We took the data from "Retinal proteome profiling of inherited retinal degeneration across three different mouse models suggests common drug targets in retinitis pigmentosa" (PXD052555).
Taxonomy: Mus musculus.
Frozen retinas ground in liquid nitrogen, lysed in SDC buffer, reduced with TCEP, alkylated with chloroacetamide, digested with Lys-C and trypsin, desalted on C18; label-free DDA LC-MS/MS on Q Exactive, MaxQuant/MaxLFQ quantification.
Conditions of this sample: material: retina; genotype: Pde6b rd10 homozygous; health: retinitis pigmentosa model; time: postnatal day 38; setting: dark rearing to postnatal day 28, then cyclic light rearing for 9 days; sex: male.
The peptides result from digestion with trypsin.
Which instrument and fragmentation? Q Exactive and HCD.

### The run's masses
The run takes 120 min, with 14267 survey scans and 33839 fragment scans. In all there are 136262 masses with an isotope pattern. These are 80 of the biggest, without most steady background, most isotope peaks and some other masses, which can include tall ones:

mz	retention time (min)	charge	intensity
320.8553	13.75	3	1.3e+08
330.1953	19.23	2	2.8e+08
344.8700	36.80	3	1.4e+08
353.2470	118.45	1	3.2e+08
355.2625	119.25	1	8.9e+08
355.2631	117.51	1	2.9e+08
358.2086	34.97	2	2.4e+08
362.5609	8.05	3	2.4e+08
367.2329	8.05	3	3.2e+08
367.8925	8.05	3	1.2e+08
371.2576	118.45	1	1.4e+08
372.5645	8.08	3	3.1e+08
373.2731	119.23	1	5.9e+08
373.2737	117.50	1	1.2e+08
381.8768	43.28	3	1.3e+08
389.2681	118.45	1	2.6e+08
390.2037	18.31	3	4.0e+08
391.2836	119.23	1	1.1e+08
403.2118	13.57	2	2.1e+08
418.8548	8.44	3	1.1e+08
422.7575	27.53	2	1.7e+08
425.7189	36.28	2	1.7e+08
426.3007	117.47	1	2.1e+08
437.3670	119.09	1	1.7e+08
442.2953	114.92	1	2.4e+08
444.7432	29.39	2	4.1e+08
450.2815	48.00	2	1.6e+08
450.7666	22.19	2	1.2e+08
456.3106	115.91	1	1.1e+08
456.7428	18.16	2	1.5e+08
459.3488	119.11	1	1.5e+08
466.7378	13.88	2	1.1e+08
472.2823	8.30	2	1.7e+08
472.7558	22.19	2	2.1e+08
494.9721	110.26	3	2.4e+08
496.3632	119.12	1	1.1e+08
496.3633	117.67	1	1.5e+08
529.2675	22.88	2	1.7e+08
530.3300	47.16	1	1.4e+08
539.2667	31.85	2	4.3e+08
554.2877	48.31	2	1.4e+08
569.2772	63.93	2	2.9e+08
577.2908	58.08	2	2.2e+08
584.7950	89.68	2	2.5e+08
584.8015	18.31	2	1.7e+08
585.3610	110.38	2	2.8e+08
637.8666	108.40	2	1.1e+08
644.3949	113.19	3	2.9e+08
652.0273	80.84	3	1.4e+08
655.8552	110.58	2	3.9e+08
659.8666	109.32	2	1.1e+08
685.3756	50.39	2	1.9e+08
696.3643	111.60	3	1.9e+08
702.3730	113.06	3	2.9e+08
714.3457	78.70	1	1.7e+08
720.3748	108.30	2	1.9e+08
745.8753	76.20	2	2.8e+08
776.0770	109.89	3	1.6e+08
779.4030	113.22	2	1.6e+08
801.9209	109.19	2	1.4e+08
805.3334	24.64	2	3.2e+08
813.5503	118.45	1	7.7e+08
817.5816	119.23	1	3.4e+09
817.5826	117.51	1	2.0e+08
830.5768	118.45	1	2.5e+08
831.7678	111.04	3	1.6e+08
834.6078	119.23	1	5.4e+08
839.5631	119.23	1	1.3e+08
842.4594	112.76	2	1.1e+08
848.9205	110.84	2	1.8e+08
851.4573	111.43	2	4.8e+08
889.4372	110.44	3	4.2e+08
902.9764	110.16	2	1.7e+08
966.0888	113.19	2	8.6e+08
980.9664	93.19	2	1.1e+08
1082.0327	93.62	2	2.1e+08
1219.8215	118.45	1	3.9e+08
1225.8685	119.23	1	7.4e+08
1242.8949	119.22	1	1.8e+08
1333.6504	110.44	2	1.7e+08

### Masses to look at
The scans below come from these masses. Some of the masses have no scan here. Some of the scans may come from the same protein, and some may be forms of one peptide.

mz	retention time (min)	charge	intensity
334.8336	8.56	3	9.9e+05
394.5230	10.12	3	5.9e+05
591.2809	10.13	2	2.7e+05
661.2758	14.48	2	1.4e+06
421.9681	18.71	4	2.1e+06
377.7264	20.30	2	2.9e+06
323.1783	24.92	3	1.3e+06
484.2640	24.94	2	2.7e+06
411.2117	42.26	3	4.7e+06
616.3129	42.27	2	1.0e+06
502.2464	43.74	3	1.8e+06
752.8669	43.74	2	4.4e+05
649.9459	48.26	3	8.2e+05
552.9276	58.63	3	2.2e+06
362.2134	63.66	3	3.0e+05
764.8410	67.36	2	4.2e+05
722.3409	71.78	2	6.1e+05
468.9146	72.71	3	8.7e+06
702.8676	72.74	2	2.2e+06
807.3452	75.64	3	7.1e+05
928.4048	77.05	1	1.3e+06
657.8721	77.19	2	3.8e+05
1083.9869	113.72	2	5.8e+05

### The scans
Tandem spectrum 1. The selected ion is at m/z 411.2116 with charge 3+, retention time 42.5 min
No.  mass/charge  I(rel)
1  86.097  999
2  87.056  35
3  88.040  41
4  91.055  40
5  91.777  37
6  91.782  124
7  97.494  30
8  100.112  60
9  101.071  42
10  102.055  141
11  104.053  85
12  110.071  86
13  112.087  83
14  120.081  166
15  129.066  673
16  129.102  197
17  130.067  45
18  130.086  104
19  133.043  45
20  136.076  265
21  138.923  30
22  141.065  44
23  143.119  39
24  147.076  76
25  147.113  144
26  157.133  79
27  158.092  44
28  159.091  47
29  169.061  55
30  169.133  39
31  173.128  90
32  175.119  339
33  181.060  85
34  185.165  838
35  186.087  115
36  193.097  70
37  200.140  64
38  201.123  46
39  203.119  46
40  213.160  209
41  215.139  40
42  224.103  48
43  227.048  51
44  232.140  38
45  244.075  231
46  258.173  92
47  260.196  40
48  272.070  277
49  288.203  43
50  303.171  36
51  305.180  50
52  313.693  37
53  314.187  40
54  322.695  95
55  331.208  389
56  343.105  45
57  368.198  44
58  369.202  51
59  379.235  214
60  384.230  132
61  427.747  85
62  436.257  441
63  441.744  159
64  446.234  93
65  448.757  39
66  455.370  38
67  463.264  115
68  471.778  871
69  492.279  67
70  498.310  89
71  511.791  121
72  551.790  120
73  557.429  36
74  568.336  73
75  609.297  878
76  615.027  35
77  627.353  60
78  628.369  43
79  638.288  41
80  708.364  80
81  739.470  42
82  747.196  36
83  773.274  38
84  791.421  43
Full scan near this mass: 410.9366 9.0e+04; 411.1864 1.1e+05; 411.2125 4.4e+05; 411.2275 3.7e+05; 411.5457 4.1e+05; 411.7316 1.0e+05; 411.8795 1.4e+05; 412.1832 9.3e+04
Labelled peaks: 86.10 (imm L/I), 87.06 (imm N), 102.06 (a1+), 112.09 (imm R-NH3), 133.04 (imm C(cam)), 158.09 (y1-NH3+), 175.12 (y1+), 258.17 (y4++), 272.07 (b2-H2O+), 313.69 (y5-H2O++), 314.19 (y2-NH3+), 322.70 (y5++), 343.11 (b3-H2O+), 368.20 (y9+++), 379.24 (y6++), 427.75 (y7-NH3++), 436.26 (y7++), 463.26 (y8-NH3++), 471.78 (y8++), 498.31 (y4-NH3+), 551.79 (y9++), 627.35 (y5-NH3+)
Leading candidate: EC[+57.0215]ANIEALRR
ID confidence: almost certain
Source protein: 5,6-dihydroxyindole-2-carboxylic acid oxidase (Tyrp1, P07147)

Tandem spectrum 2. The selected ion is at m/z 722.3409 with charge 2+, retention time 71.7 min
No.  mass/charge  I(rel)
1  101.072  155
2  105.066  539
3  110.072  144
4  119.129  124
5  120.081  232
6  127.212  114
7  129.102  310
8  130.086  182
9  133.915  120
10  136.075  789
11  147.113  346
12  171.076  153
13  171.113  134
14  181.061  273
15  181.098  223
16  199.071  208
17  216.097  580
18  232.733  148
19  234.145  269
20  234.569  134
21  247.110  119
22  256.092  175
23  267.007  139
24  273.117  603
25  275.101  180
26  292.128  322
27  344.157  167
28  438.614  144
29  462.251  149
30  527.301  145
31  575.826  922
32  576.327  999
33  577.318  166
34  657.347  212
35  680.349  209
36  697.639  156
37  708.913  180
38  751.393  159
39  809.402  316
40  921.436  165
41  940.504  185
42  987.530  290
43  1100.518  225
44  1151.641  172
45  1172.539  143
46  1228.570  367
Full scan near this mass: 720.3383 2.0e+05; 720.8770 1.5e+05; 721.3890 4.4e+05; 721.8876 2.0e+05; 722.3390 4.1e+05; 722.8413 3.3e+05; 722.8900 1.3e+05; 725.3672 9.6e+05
Labelled peaks: 101.07 (imm Q), 120.08 (imm F), 129.10 (y1-H2O+), 130.09 (y1-NH3+), 136.08 (imm Y), 147.11 (y1+), 199.07 (b2-NH3+), 216.10 (b2+), 234.15 (y2+), 256.09 (b3-NH3+), 273.12 (b3+), 292.13 (int GAY), 344.16 (b4+), 462.25 (y4+), 680.35 (y6+), 809.40 (y7+), 1100.52 (y9+), 1228.57 (y11+)
Leading candidate: SQGAYQEAFDISK
ID confidence: almost certain
Source protein: 14-3-3 protein theta (Ywhaq, P68254)

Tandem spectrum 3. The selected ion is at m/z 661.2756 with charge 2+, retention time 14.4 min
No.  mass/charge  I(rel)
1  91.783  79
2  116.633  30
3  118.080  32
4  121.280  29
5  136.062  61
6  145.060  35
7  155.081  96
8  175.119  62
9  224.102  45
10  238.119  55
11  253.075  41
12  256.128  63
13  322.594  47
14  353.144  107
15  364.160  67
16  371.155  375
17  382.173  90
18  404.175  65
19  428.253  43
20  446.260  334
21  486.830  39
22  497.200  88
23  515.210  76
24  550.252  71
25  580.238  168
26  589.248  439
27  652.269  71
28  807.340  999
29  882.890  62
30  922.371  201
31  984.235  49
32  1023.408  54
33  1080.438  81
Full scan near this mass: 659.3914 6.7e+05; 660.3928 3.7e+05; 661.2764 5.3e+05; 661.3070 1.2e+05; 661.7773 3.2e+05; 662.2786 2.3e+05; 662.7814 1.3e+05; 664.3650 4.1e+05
Labelled peaks: 145.06 (b2+), 155.08 (int GP), 175.12 (y1+), 224.10 (b3-H2O+), 238.12 (int PGT-H2O), 256.13 (int PGT), 371.16 (int PGTD), 382.17 (b5-H2O+), 404.18 (y8++), 497.20 (b6-H2O+), 515.21 (b6+), 550.25 (y6+), 580.24 (y12-H2O++), 589.25 (y12++), 652.27 (precursor-H2O++), 807.34 (y8+), 922.37 (y9+), 1023.41 (y10+), 1080.44 (y11+)
Leading candidate: SGPGTDPC[+57.0215]GSSSGR
ID confidence: almost certain
Source protein: 5,6-dihydroxyindole-2-carboxylic acid oxidase (Tyrp1, P07147)

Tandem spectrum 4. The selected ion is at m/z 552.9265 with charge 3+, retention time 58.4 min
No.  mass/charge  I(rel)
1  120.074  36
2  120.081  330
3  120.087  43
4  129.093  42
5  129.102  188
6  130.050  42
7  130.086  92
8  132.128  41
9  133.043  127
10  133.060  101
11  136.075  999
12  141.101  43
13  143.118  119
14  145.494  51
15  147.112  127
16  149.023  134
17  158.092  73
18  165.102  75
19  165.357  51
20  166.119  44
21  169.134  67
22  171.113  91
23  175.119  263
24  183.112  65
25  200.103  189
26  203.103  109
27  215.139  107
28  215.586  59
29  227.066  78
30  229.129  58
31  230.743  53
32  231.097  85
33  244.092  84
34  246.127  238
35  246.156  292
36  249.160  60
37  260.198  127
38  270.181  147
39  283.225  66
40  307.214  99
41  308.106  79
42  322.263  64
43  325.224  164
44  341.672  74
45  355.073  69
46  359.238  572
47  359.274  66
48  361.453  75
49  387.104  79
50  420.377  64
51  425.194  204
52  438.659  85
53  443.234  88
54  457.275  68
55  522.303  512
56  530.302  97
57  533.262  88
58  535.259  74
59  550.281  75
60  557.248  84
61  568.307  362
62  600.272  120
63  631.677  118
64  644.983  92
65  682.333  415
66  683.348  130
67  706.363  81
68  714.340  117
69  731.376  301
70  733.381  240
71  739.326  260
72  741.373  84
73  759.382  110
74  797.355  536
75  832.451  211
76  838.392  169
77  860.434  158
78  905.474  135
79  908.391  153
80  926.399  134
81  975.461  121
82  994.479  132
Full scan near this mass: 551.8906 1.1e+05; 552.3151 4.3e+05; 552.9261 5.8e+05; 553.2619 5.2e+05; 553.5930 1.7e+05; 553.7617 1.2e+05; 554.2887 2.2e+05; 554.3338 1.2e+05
Labelled peaks: 133.04 (imm C(cam)), 136.08 (imm Y), 158.09 (y1-NH3+), 175.12 (y1+), 229.13 (y2-NH3+), 244.09 (int DQ), 246.16 (y2+), 307.21 (b3-H2O+), 325.22 (b3+), 341.67 (y5++), 359.24 (y3+), 522.30 (y4+), 568.31 (b5+), 600.27 (y9-H2O++), 682.33 (y5+), 714.34 (b6-NH3+), 731.38 (b6+), 797.36 (y6+), 908.39 (y7-H2O+), 926.40 (y7+), 975.46 (b8+)
Leading candidate: KPVDQYEDC[+57.0215]YLAR
ID confidence: almost certain
Source protein: Serotransferrin (Tf, Q921I1)

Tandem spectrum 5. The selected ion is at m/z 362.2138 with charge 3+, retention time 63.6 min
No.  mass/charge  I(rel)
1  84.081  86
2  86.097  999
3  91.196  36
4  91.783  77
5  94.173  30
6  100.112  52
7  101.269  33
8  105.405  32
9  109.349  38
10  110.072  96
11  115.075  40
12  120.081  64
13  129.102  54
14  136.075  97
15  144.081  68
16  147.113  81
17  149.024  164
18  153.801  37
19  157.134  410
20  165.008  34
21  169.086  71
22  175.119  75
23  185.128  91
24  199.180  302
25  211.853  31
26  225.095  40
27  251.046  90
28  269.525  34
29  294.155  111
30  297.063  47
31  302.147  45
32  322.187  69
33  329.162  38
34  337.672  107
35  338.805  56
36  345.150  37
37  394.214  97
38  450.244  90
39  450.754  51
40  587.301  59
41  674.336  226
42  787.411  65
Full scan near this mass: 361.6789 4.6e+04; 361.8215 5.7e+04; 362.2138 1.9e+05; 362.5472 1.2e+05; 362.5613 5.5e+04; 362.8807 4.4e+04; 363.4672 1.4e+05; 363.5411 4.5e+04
Labelled peaks: 86.10 (imm L/I), 110.07 (imm H), 120.08 (imm F), 157.13 (a2+), 175.12 (y1+), 185.13 (b2+), 225.10 (int SH), 294.16 (y4++), 322.19 (y2+), 329.16 (y5-NH3++), 337.67 (y5++), 394.21 (y6++), 450.24 (y3+), 450.75 (y7++), 587.30 (y4+), 674.34 (y5+), 787.41 (y6+)
Leading candidate: ALLLSHQFR
ID confidence: almost certain
Source protein: Transmembrane protein 201 (Tmem201, A2A8U2)

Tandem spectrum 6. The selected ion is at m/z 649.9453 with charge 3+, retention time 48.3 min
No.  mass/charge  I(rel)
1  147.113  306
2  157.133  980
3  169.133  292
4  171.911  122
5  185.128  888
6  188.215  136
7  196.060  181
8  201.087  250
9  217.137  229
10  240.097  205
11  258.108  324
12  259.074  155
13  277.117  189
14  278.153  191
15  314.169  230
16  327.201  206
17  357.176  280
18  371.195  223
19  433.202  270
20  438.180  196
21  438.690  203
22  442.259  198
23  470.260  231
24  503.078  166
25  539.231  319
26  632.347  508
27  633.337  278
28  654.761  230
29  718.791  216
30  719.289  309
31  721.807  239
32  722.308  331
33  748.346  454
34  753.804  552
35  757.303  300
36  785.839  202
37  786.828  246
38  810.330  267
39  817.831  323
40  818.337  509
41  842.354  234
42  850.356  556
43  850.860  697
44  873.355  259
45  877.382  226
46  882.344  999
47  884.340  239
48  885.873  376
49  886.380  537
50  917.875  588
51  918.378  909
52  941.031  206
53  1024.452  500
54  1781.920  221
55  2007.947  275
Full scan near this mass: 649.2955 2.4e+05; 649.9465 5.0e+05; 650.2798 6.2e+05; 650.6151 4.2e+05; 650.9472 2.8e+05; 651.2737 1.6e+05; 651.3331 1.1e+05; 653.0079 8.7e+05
Labelled peaks: 147.11 (y1+), 157.13 (a2+), 185.13 (b2+), 278.15 (y2+), 314.17 (b3+), 438.18 (y3+), 539.23 (y4+), 721.81 (y12-CH4SO++), 722.31 (y12-CH4SO++ isotope), 753.80 (y12++), 757.30 (y6+), 817.83 (y13++), 818.34 (y13++ isotope), 873.36 (y14-H2O++), 885.87 (y15-CH4SO++), 886.38 (y15-CH4SO++ isotope), 917.88 (y15++), 918.38 (y15++ isotope)
Leading candidate: LAEQAERYDDM[+15.9949]ATC[+57.0215]MK
ID confidence: almost certain
Source protein: 14-3-3 protein theta (Ywhaq, P68254)

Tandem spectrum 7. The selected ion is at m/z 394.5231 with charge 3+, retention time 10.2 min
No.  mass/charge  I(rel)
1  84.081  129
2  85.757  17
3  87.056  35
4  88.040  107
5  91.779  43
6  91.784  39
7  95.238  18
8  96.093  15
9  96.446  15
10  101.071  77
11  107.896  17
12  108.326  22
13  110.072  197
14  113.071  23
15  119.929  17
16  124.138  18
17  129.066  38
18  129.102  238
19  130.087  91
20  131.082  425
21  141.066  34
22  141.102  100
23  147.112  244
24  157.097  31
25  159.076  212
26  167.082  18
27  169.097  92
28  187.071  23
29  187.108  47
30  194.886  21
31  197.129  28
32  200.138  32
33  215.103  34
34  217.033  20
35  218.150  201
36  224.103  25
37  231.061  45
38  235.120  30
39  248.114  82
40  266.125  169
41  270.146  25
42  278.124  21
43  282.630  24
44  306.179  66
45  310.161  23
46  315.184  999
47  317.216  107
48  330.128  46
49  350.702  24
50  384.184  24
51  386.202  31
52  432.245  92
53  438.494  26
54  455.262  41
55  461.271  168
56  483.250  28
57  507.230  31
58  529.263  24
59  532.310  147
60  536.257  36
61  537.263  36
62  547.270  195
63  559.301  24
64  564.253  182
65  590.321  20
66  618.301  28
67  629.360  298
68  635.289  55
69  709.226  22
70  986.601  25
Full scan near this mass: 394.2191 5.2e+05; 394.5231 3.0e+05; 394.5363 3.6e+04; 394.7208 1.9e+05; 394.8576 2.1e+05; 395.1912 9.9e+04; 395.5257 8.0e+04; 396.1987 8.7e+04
Labelled peaks: 84.08 (imm K-NH3), 88.04 (imm D), 101.07 (a2+), 110.07 (imm H), 129.07 (b2+), 129.10 (y1-H2O+), 130.09 (y1-NH3+), 147.11 (y1+), 200.14 (y2-H2O+), 218.15 (y2+), 248.11 (b3-H2O+), 266.13 (b3+), 282.63 (b7++), 317.22 (y3+), 330.13 (int DDV), 432.25 (y4+), 507.23 (b6+), 529.26 (y5-H2O+), 536.26 (a7+), 547.27 (y5+), 564.25 (b7+), 635.29 (b8+)
Leading candidate: GAHPSGGADDVAK
ID confidence: almost certain
Source protein: Cytoskeleton-associated protein 4 (Ckap4, Q8BMK4)

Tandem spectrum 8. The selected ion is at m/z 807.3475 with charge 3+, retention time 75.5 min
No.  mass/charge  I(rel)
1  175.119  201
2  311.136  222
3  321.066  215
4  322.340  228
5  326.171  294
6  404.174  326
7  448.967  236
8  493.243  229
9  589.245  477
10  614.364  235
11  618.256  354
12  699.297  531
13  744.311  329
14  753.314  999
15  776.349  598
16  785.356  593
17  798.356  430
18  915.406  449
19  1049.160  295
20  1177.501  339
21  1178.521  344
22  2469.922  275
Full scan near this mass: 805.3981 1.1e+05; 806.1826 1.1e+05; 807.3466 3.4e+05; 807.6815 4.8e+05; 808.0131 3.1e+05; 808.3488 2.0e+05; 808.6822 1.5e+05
Compared with scan 3, this peptide measures about 1098.48 Da heavier. Shared peaks include that scan's y1+, y8++ and y12++.
Labelled peaks: 175.12 (y1+), 321.07 (int C[+57.0215]C[+57.0215]), 326.17 (int PDL), 404.17 (y8++), 493.24 (y5+), 589.25 (y12++), 744.31 (y16-H2O++), 753.31 (y16++), 915.41 (b8+), 1177.50 (y12+)
Leading candidate: GVC[+57.0215]C[+57.0215]PDLLPSSGPGTDPC[+57.0215]GSSSGR
ID confidence: about even
Source protein: 5,6-dihydroxyindole-2-carboxylic acid oxidase (Tyrp1, P07147), if the peptide is right

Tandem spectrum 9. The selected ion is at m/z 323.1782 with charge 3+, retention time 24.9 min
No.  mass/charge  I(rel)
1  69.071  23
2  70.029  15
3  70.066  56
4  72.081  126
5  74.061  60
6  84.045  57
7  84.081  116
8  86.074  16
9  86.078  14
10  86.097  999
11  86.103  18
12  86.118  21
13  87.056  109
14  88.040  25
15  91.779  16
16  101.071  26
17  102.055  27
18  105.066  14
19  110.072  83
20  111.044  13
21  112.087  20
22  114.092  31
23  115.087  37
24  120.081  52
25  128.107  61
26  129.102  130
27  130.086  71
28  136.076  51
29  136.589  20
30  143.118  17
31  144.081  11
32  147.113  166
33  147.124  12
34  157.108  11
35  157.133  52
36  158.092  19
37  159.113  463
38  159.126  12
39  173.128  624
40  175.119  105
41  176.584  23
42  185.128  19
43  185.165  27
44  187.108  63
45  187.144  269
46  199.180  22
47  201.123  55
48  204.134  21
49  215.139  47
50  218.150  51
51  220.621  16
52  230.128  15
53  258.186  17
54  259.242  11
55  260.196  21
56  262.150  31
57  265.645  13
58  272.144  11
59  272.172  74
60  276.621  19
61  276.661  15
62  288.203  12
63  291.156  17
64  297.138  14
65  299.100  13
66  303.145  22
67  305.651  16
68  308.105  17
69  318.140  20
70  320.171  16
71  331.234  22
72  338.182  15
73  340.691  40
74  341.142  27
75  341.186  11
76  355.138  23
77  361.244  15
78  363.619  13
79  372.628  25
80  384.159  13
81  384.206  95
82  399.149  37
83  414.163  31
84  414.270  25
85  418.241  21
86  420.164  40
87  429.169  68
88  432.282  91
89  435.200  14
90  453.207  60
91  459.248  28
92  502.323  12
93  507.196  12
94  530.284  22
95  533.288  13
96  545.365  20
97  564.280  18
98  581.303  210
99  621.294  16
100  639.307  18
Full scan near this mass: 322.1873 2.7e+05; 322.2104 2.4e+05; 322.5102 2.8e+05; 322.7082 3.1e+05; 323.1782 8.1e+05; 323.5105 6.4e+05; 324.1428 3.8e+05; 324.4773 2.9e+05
Labelled peaks: 72.08 (imm V), 74.06 (y1++), 84.08 (imm K-NH3), 86.10 (imm L/I), 88.04 (imm D), 112.09 (imm R-NH3), 129.10 (y1-H2O+), 130.09 (y1-NH3+), 136.08 (imm Y), 147.11 (y1+), 159.11 (int SV-CO), 173.13 (a2+), 187.11 (int SV), 201.12 (b2+), 291.16 (y4++), 320.17 (int YR), 340.69 (y5++), 384.21 (y6++), 418.24 (y3+), 435.20 (int YRD), 564.28 (y4-NH3+), 581.30 (y4+)
Leading candidate: SISVYRDK
ID confidence: almost certain
Source protein: Thy-1 membrane glycoprotein (Thy1, P01831)

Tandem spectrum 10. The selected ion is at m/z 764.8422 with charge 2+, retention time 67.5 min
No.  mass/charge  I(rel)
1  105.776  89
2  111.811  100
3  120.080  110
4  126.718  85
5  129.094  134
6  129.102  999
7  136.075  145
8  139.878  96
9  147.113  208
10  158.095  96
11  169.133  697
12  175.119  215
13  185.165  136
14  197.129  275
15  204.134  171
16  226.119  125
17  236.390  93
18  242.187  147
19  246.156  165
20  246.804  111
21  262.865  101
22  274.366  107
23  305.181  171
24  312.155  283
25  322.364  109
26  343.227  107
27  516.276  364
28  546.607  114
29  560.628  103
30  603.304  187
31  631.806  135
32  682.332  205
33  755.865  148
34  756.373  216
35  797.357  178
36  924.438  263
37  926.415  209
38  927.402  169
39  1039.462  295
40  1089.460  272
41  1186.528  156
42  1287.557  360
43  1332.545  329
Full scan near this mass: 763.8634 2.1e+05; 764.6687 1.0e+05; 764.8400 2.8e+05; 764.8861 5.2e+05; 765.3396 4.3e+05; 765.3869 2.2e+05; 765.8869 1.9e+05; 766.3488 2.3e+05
Compared with scan 4, this peptide measures about 128.09 Da lighter. The peaks in common include scan 4's y1+, y2+, y5+, y6+ and y7+.
Labelled peaks: 136.08 (imm Y), 158.10 (y1-NH3+), 169.13 (a2+), 175.12 (y1+), 197.13 (b2+), 246.16 (y2+), 312.16 (b3+), 682.33 (y5+), 797.36 (y6+), 926.42 (y7+), 1089.46 (y8+), 1332.55 (y10+)
Leading candidate: PVDQYEDC[+57.0215]YLAR
ID confidence: almost certain
Source protein: Serotransferrin (Tf, Q921I1)

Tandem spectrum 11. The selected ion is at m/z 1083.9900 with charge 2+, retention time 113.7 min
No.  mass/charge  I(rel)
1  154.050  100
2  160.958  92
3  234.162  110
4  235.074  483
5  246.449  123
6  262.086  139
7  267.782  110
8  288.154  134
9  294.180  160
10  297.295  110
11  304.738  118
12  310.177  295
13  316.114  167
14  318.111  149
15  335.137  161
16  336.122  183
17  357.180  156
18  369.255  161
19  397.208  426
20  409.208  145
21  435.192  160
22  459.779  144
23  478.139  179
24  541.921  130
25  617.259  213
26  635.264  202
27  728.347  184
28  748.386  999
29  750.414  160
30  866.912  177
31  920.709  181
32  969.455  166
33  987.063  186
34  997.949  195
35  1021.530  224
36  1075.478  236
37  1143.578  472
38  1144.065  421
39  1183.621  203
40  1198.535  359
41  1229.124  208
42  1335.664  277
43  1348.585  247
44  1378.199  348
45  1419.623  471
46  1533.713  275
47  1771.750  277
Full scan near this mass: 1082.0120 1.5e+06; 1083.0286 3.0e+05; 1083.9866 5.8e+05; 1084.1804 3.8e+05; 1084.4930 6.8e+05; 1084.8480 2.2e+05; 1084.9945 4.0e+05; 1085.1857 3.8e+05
Labelled peaks: 310.18 (y2+), 316.11 (int DEA), 357.18 (int LNE), 397.21 (y3+), 435.19 (b4+), 617.26 (b6-H2O+), 635.26 (b6+), 866.91 (y15++), 969.46 (y8+), 997.95 (y17++), 1075.48 (precursor-NH3++), 1198.54 (b11+), 1348.59 (y11+), 1419.62 (y12+)
Leading candidate: TAFDEAIAELDTLNEDSYK + a sodium ion in place of a proton (+21.982 Da) (site open)
ID confidence: about even
Source protein: 14-3-3 protein theta (Ywhaq, P68254), if the peptide is right

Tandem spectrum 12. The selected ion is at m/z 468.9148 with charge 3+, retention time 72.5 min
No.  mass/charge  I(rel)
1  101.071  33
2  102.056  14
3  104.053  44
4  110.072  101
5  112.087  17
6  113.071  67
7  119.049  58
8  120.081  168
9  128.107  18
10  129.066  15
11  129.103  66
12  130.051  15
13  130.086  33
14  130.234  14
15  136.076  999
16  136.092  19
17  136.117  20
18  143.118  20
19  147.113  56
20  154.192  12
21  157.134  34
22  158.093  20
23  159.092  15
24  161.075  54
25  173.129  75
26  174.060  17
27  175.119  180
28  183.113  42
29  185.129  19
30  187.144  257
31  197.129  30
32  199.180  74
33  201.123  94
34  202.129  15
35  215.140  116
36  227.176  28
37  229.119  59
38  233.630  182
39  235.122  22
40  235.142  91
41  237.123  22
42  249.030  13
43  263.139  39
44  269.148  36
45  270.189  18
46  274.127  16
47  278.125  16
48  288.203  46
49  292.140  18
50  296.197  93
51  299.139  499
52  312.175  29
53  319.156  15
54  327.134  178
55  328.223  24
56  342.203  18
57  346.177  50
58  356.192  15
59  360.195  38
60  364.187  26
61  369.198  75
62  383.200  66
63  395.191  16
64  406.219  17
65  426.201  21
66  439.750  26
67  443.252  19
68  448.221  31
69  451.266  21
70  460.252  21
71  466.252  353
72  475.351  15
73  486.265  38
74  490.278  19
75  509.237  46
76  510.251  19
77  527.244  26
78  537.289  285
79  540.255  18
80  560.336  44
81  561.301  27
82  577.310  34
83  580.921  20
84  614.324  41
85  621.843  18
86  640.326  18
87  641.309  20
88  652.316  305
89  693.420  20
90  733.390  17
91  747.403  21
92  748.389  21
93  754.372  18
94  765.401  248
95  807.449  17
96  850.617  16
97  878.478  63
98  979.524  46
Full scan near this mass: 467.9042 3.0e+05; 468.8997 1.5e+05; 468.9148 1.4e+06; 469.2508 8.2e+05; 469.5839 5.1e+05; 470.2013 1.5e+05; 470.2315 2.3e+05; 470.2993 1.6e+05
Labelled peaks: 110.07 (imm H), 112.09 (imm R-NH3), 136.08 (imm Y), 158.09 (y1-NH3+), 173.13 (int VT-CO), 175.12 (y1+), 183.11 (int VT-H2O), 187.14 (int TI-CO), 197.13 (int TI-H2O), 199.18 (int II-CO), 201.12 (int VT), 215.14 (int TI), 227.18 (int II), 229.12 (int ID), 233.63 (y4++), 235.14 (int YV-CO), 263.14 (int YV), 269.15 (y5++), 292.14 (int PGH), 299.14 (a2+), 312.18 (y2+), 327.13 (b2+), 328.22 (int TII), 342.20 (int IID), 346.18 (int YVT-H2O), 364.19 (int YVT), 369.20 (y3+), 383.20 (y7++), 426.20 (b3+), 439.75 (y8++), 443.25 (int TIID), 466.25 (y4+), 509.24 (b4-H2O+), 527.24 (b4+), 537.29 (y5+), 640.33 (b5+), 652.32 (y6+), 765.40 (y7+), 878.48 (y8+), 979.52 (y9+)
Leading candidate: YYVTIIDAPGHR
ID confidence: almost certain
Source protein: Elongation factor 1-alpha 1 (Eef1a1, P10126)

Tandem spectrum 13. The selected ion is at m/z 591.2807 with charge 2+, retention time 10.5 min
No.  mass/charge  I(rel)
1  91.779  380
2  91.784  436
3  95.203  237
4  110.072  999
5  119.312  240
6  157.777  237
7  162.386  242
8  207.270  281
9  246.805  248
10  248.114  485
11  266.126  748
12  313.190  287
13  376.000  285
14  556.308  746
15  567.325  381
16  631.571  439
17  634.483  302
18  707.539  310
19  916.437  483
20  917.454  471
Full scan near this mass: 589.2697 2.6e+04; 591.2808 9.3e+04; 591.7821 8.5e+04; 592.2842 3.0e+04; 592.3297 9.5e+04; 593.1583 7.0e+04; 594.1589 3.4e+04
Labelled peaks: 110.07 (imm H), 248.11 (b3-H2O+), 266.13 (b3+), 916.44 (y10+)
Leading candidate: GAHPSGGADDVAK
ID confidence: about even
Source protein: Cytoskeleton-associated protein 4 (Ckap4, Q8BMK4), if the peptide is right

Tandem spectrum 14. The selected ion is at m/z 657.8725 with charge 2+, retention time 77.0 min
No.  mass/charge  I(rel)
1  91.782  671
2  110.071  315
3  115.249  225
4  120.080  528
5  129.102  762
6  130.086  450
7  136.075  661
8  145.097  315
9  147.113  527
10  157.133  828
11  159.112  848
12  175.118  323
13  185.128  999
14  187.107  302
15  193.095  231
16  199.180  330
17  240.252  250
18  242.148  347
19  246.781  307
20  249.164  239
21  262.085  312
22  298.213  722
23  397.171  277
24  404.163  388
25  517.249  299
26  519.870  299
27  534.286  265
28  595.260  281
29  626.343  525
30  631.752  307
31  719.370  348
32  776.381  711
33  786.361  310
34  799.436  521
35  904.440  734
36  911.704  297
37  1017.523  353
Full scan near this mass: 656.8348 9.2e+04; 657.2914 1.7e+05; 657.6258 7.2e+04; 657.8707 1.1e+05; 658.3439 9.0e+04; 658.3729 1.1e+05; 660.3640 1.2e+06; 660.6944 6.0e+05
Labelled peaks: 157.13 (a2+), 175.12 (y1+), 185.13 (b2+), 298.21 (b3+), 719.37 (y6+), 776.38 (y7+), 904.44 (y8+), 1017.52 (y9+)
Leading candidate: ALLLQGTESLNR
ID confidence: almost certain
Source protein: Vesicle transport through interaction with t-SNAREs homolog 1B (Vti1b, O88384)

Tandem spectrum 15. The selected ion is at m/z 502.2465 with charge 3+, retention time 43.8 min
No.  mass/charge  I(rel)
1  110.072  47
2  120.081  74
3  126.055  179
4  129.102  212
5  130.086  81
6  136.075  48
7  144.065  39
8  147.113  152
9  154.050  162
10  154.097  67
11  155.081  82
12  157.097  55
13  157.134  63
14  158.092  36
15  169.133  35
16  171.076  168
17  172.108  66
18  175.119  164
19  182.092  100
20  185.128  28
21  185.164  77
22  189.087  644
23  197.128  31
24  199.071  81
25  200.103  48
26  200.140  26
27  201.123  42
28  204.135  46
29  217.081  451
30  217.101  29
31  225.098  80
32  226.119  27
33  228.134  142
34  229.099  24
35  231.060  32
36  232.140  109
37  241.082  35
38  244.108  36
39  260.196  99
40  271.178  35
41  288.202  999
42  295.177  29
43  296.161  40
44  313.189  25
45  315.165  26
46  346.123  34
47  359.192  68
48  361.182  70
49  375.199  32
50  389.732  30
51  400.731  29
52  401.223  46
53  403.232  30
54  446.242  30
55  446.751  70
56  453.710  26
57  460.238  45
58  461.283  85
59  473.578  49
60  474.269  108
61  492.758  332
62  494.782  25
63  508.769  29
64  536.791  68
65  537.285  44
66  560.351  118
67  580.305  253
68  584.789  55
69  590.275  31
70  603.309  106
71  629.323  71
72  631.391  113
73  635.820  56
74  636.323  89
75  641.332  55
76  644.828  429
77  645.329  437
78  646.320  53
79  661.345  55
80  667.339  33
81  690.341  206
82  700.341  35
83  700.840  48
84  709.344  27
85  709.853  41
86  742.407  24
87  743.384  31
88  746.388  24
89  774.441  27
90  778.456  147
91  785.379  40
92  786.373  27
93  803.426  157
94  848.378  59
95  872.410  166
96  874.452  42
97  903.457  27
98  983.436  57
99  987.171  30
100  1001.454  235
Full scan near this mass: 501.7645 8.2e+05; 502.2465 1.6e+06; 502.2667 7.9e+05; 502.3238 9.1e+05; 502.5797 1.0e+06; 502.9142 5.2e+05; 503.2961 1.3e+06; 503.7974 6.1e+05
Labelled peaks: 158.09 (y1-NH3+), 175.12 (y1+), 189.09 (a2+), 199.07 (b2-H2O+), 217.08 (b2+), 271.18 (y2-NH3+), 288.20 (y2+), 315.17 (y5++), 346.12 (b3+), 403.23 (y3+), 536.79 (y9++), 580.31 (y10++), 629.32 (y5+), 635.82 (y11-H2O++), 644.83 (y11++), 645.33 (y11++ isotope), 700.34 (y12-H2O++), 700.84 (y12-NH3++), 709.34 (y12++), 742.41 (y6+)
Leading candidate: SEESSSRLPEDIR
ID confidence: almost certain
Source protein: Cytoskeleton-associated protein 4 (Ckap4, Q8BMK4)
Probably co-isolated: QALSEIEGR/2 at m/z 501.76, with 200.10 (b2+), 232.14 (y2+), 313.19 (b3+), 361.18 (y3+), 474.27 (y4+), 603.31 (y5+), 690.34 (y6+), 803.43 (y7+)

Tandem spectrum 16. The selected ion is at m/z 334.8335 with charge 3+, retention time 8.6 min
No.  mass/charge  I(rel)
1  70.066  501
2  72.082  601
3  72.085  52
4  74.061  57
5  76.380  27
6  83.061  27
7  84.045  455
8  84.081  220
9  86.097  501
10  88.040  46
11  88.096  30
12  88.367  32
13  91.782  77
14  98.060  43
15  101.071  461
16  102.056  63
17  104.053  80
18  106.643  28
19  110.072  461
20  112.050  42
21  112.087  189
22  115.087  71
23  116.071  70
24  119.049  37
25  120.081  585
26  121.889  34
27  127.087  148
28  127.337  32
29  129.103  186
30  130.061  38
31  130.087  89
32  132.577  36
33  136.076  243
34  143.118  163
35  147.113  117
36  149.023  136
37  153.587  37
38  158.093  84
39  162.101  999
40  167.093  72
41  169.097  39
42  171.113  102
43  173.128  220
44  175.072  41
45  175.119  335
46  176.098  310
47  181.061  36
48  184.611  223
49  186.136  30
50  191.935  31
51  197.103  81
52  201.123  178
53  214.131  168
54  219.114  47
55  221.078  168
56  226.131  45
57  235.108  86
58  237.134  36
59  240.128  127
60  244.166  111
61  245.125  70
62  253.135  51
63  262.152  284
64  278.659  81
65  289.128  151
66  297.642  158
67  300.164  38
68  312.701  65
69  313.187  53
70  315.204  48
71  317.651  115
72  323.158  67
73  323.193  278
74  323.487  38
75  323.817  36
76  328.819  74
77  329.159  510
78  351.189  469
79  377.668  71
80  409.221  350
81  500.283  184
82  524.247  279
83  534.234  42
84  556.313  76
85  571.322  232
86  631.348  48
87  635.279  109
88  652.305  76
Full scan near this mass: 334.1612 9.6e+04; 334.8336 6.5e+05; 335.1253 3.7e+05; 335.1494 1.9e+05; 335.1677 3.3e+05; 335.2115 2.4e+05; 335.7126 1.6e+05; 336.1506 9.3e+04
Labelled peaks: 84.05 (imm Q-NH3), 88.04 (imm D), 101.07 (imm Q), 110.07 (imm H), 112.09 (imm R-NH3), 120.08 (imm F), 158.09 (y1-NH3+), 167.09 (b3-H2O++), 175.12 (y1+), 176.10 (b3++), 186.14 (a2+), 197.10 (b2-NH3+), 214.13 (b2+), 240.13 (b4++), 245.13 (y2-NH3+), 262.15 (y2+), 289.13 (b5-NH3++), 297.64 (b5++), 317.65 (y5-H2O++), 323.19 (a3+), 329.16 (precursor-NH3+++), 351.19 (b3+), 409.22 (y3+), 524.25 (y4+), 635.28 (y5-NH3+), 652.31 (y5+)
Leading candidate: RGHQDFSR
ID confidence: almost certain
Source protein: Cytoskeleton-associated protein 4 (Ckap4, Q8BMK4)

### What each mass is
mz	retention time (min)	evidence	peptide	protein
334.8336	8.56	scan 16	RGHQDFSR	Ckap4
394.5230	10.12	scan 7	GAHPSGGADDVAK	Ckap4
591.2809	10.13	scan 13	GAHPSGGADDVAK (uncertain)	Ckap4, if the peptide is right
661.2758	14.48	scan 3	SGPGTDPC[+57.0215]GSSSGR	Tyrp1
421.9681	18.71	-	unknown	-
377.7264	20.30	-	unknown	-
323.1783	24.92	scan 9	SISVYRDK	Thy1
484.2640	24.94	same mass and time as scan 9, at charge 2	SISVYRDK	Thy1
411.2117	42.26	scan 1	EC[+57.0215]ANIEALRR	Tyrp1
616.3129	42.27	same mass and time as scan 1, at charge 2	EC[+57.0215]ANIEALRR	Tyrp1
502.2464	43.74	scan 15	SEESSSRLPEDIR	Ckap4
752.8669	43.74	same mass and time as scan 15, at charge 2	SEESSSRLPEDIR	Ckap4
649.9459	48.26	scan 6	LAEQAERYDDM[+15.9949]ATC[+57.0215]MK	Ywhaq
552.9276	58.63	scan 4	KPVDQYEDC[+57.0215]YLAR	Tf
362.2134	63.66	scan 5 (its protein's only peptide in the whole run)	ALLLSHQFR	Tmem201 (rests on one peptide)
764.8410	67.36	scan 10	PVDQYEDC[+57.0215]YLAR	Tf
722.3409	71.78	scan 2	SQGAYQEAFDISK	Ywhaq
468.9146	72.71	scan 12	YYVTIIDAPGHR	Eef1a1
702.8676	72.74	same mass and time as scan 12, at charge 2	YYVTIIDAPGHR	Eef1a1
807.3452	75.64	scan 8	GVC[+57.0215]C[+57.0215]PDLLPSSGPGTDPC[+57.0215]GSSSGR (uncertain)	Tyrp1, if the peptide is right
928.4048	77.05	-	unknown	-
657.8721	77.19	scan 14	ALLLQGTESLNR	Vti1b
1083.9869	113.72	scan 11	TAFDEAIAELDTLNEDSYK, carrying a sodium ion in place of a proton (+21.982 Da) at an undetermined site (only a guess)	Ywhaq, if the peptide is right

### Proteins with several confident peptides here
- Scans 1 and 3: 2 peptides of 5,6-dihydroxyindole-2-carboxylic acid oxidase (Tyrp1, P07147). These scans cover residues 29-38 and 49-62 of its 537 residues. Scan 8 may belong here too.
- Scans 2 and 6: 2 peptides of 14-3-3 protein theta (Ywhaq, P68254). These scans cover residues 12-27 and 145-157 of its 245 residues. Scan 11 may belong here too.
- Scans 4 and 10: 2 peptides of Serotransferrin (Tf, Q921I1). These scans cover residues 252-264 of its 697 residues.
- Scans 7, 15 and 16: 3 peptides of Cytoskeleton-associated protein 4 (Ckap4, Q8BMK4). These scans cover residues 22-34, 118-125 and 339-351 of its 575 residues. Scan 13 may belong here too.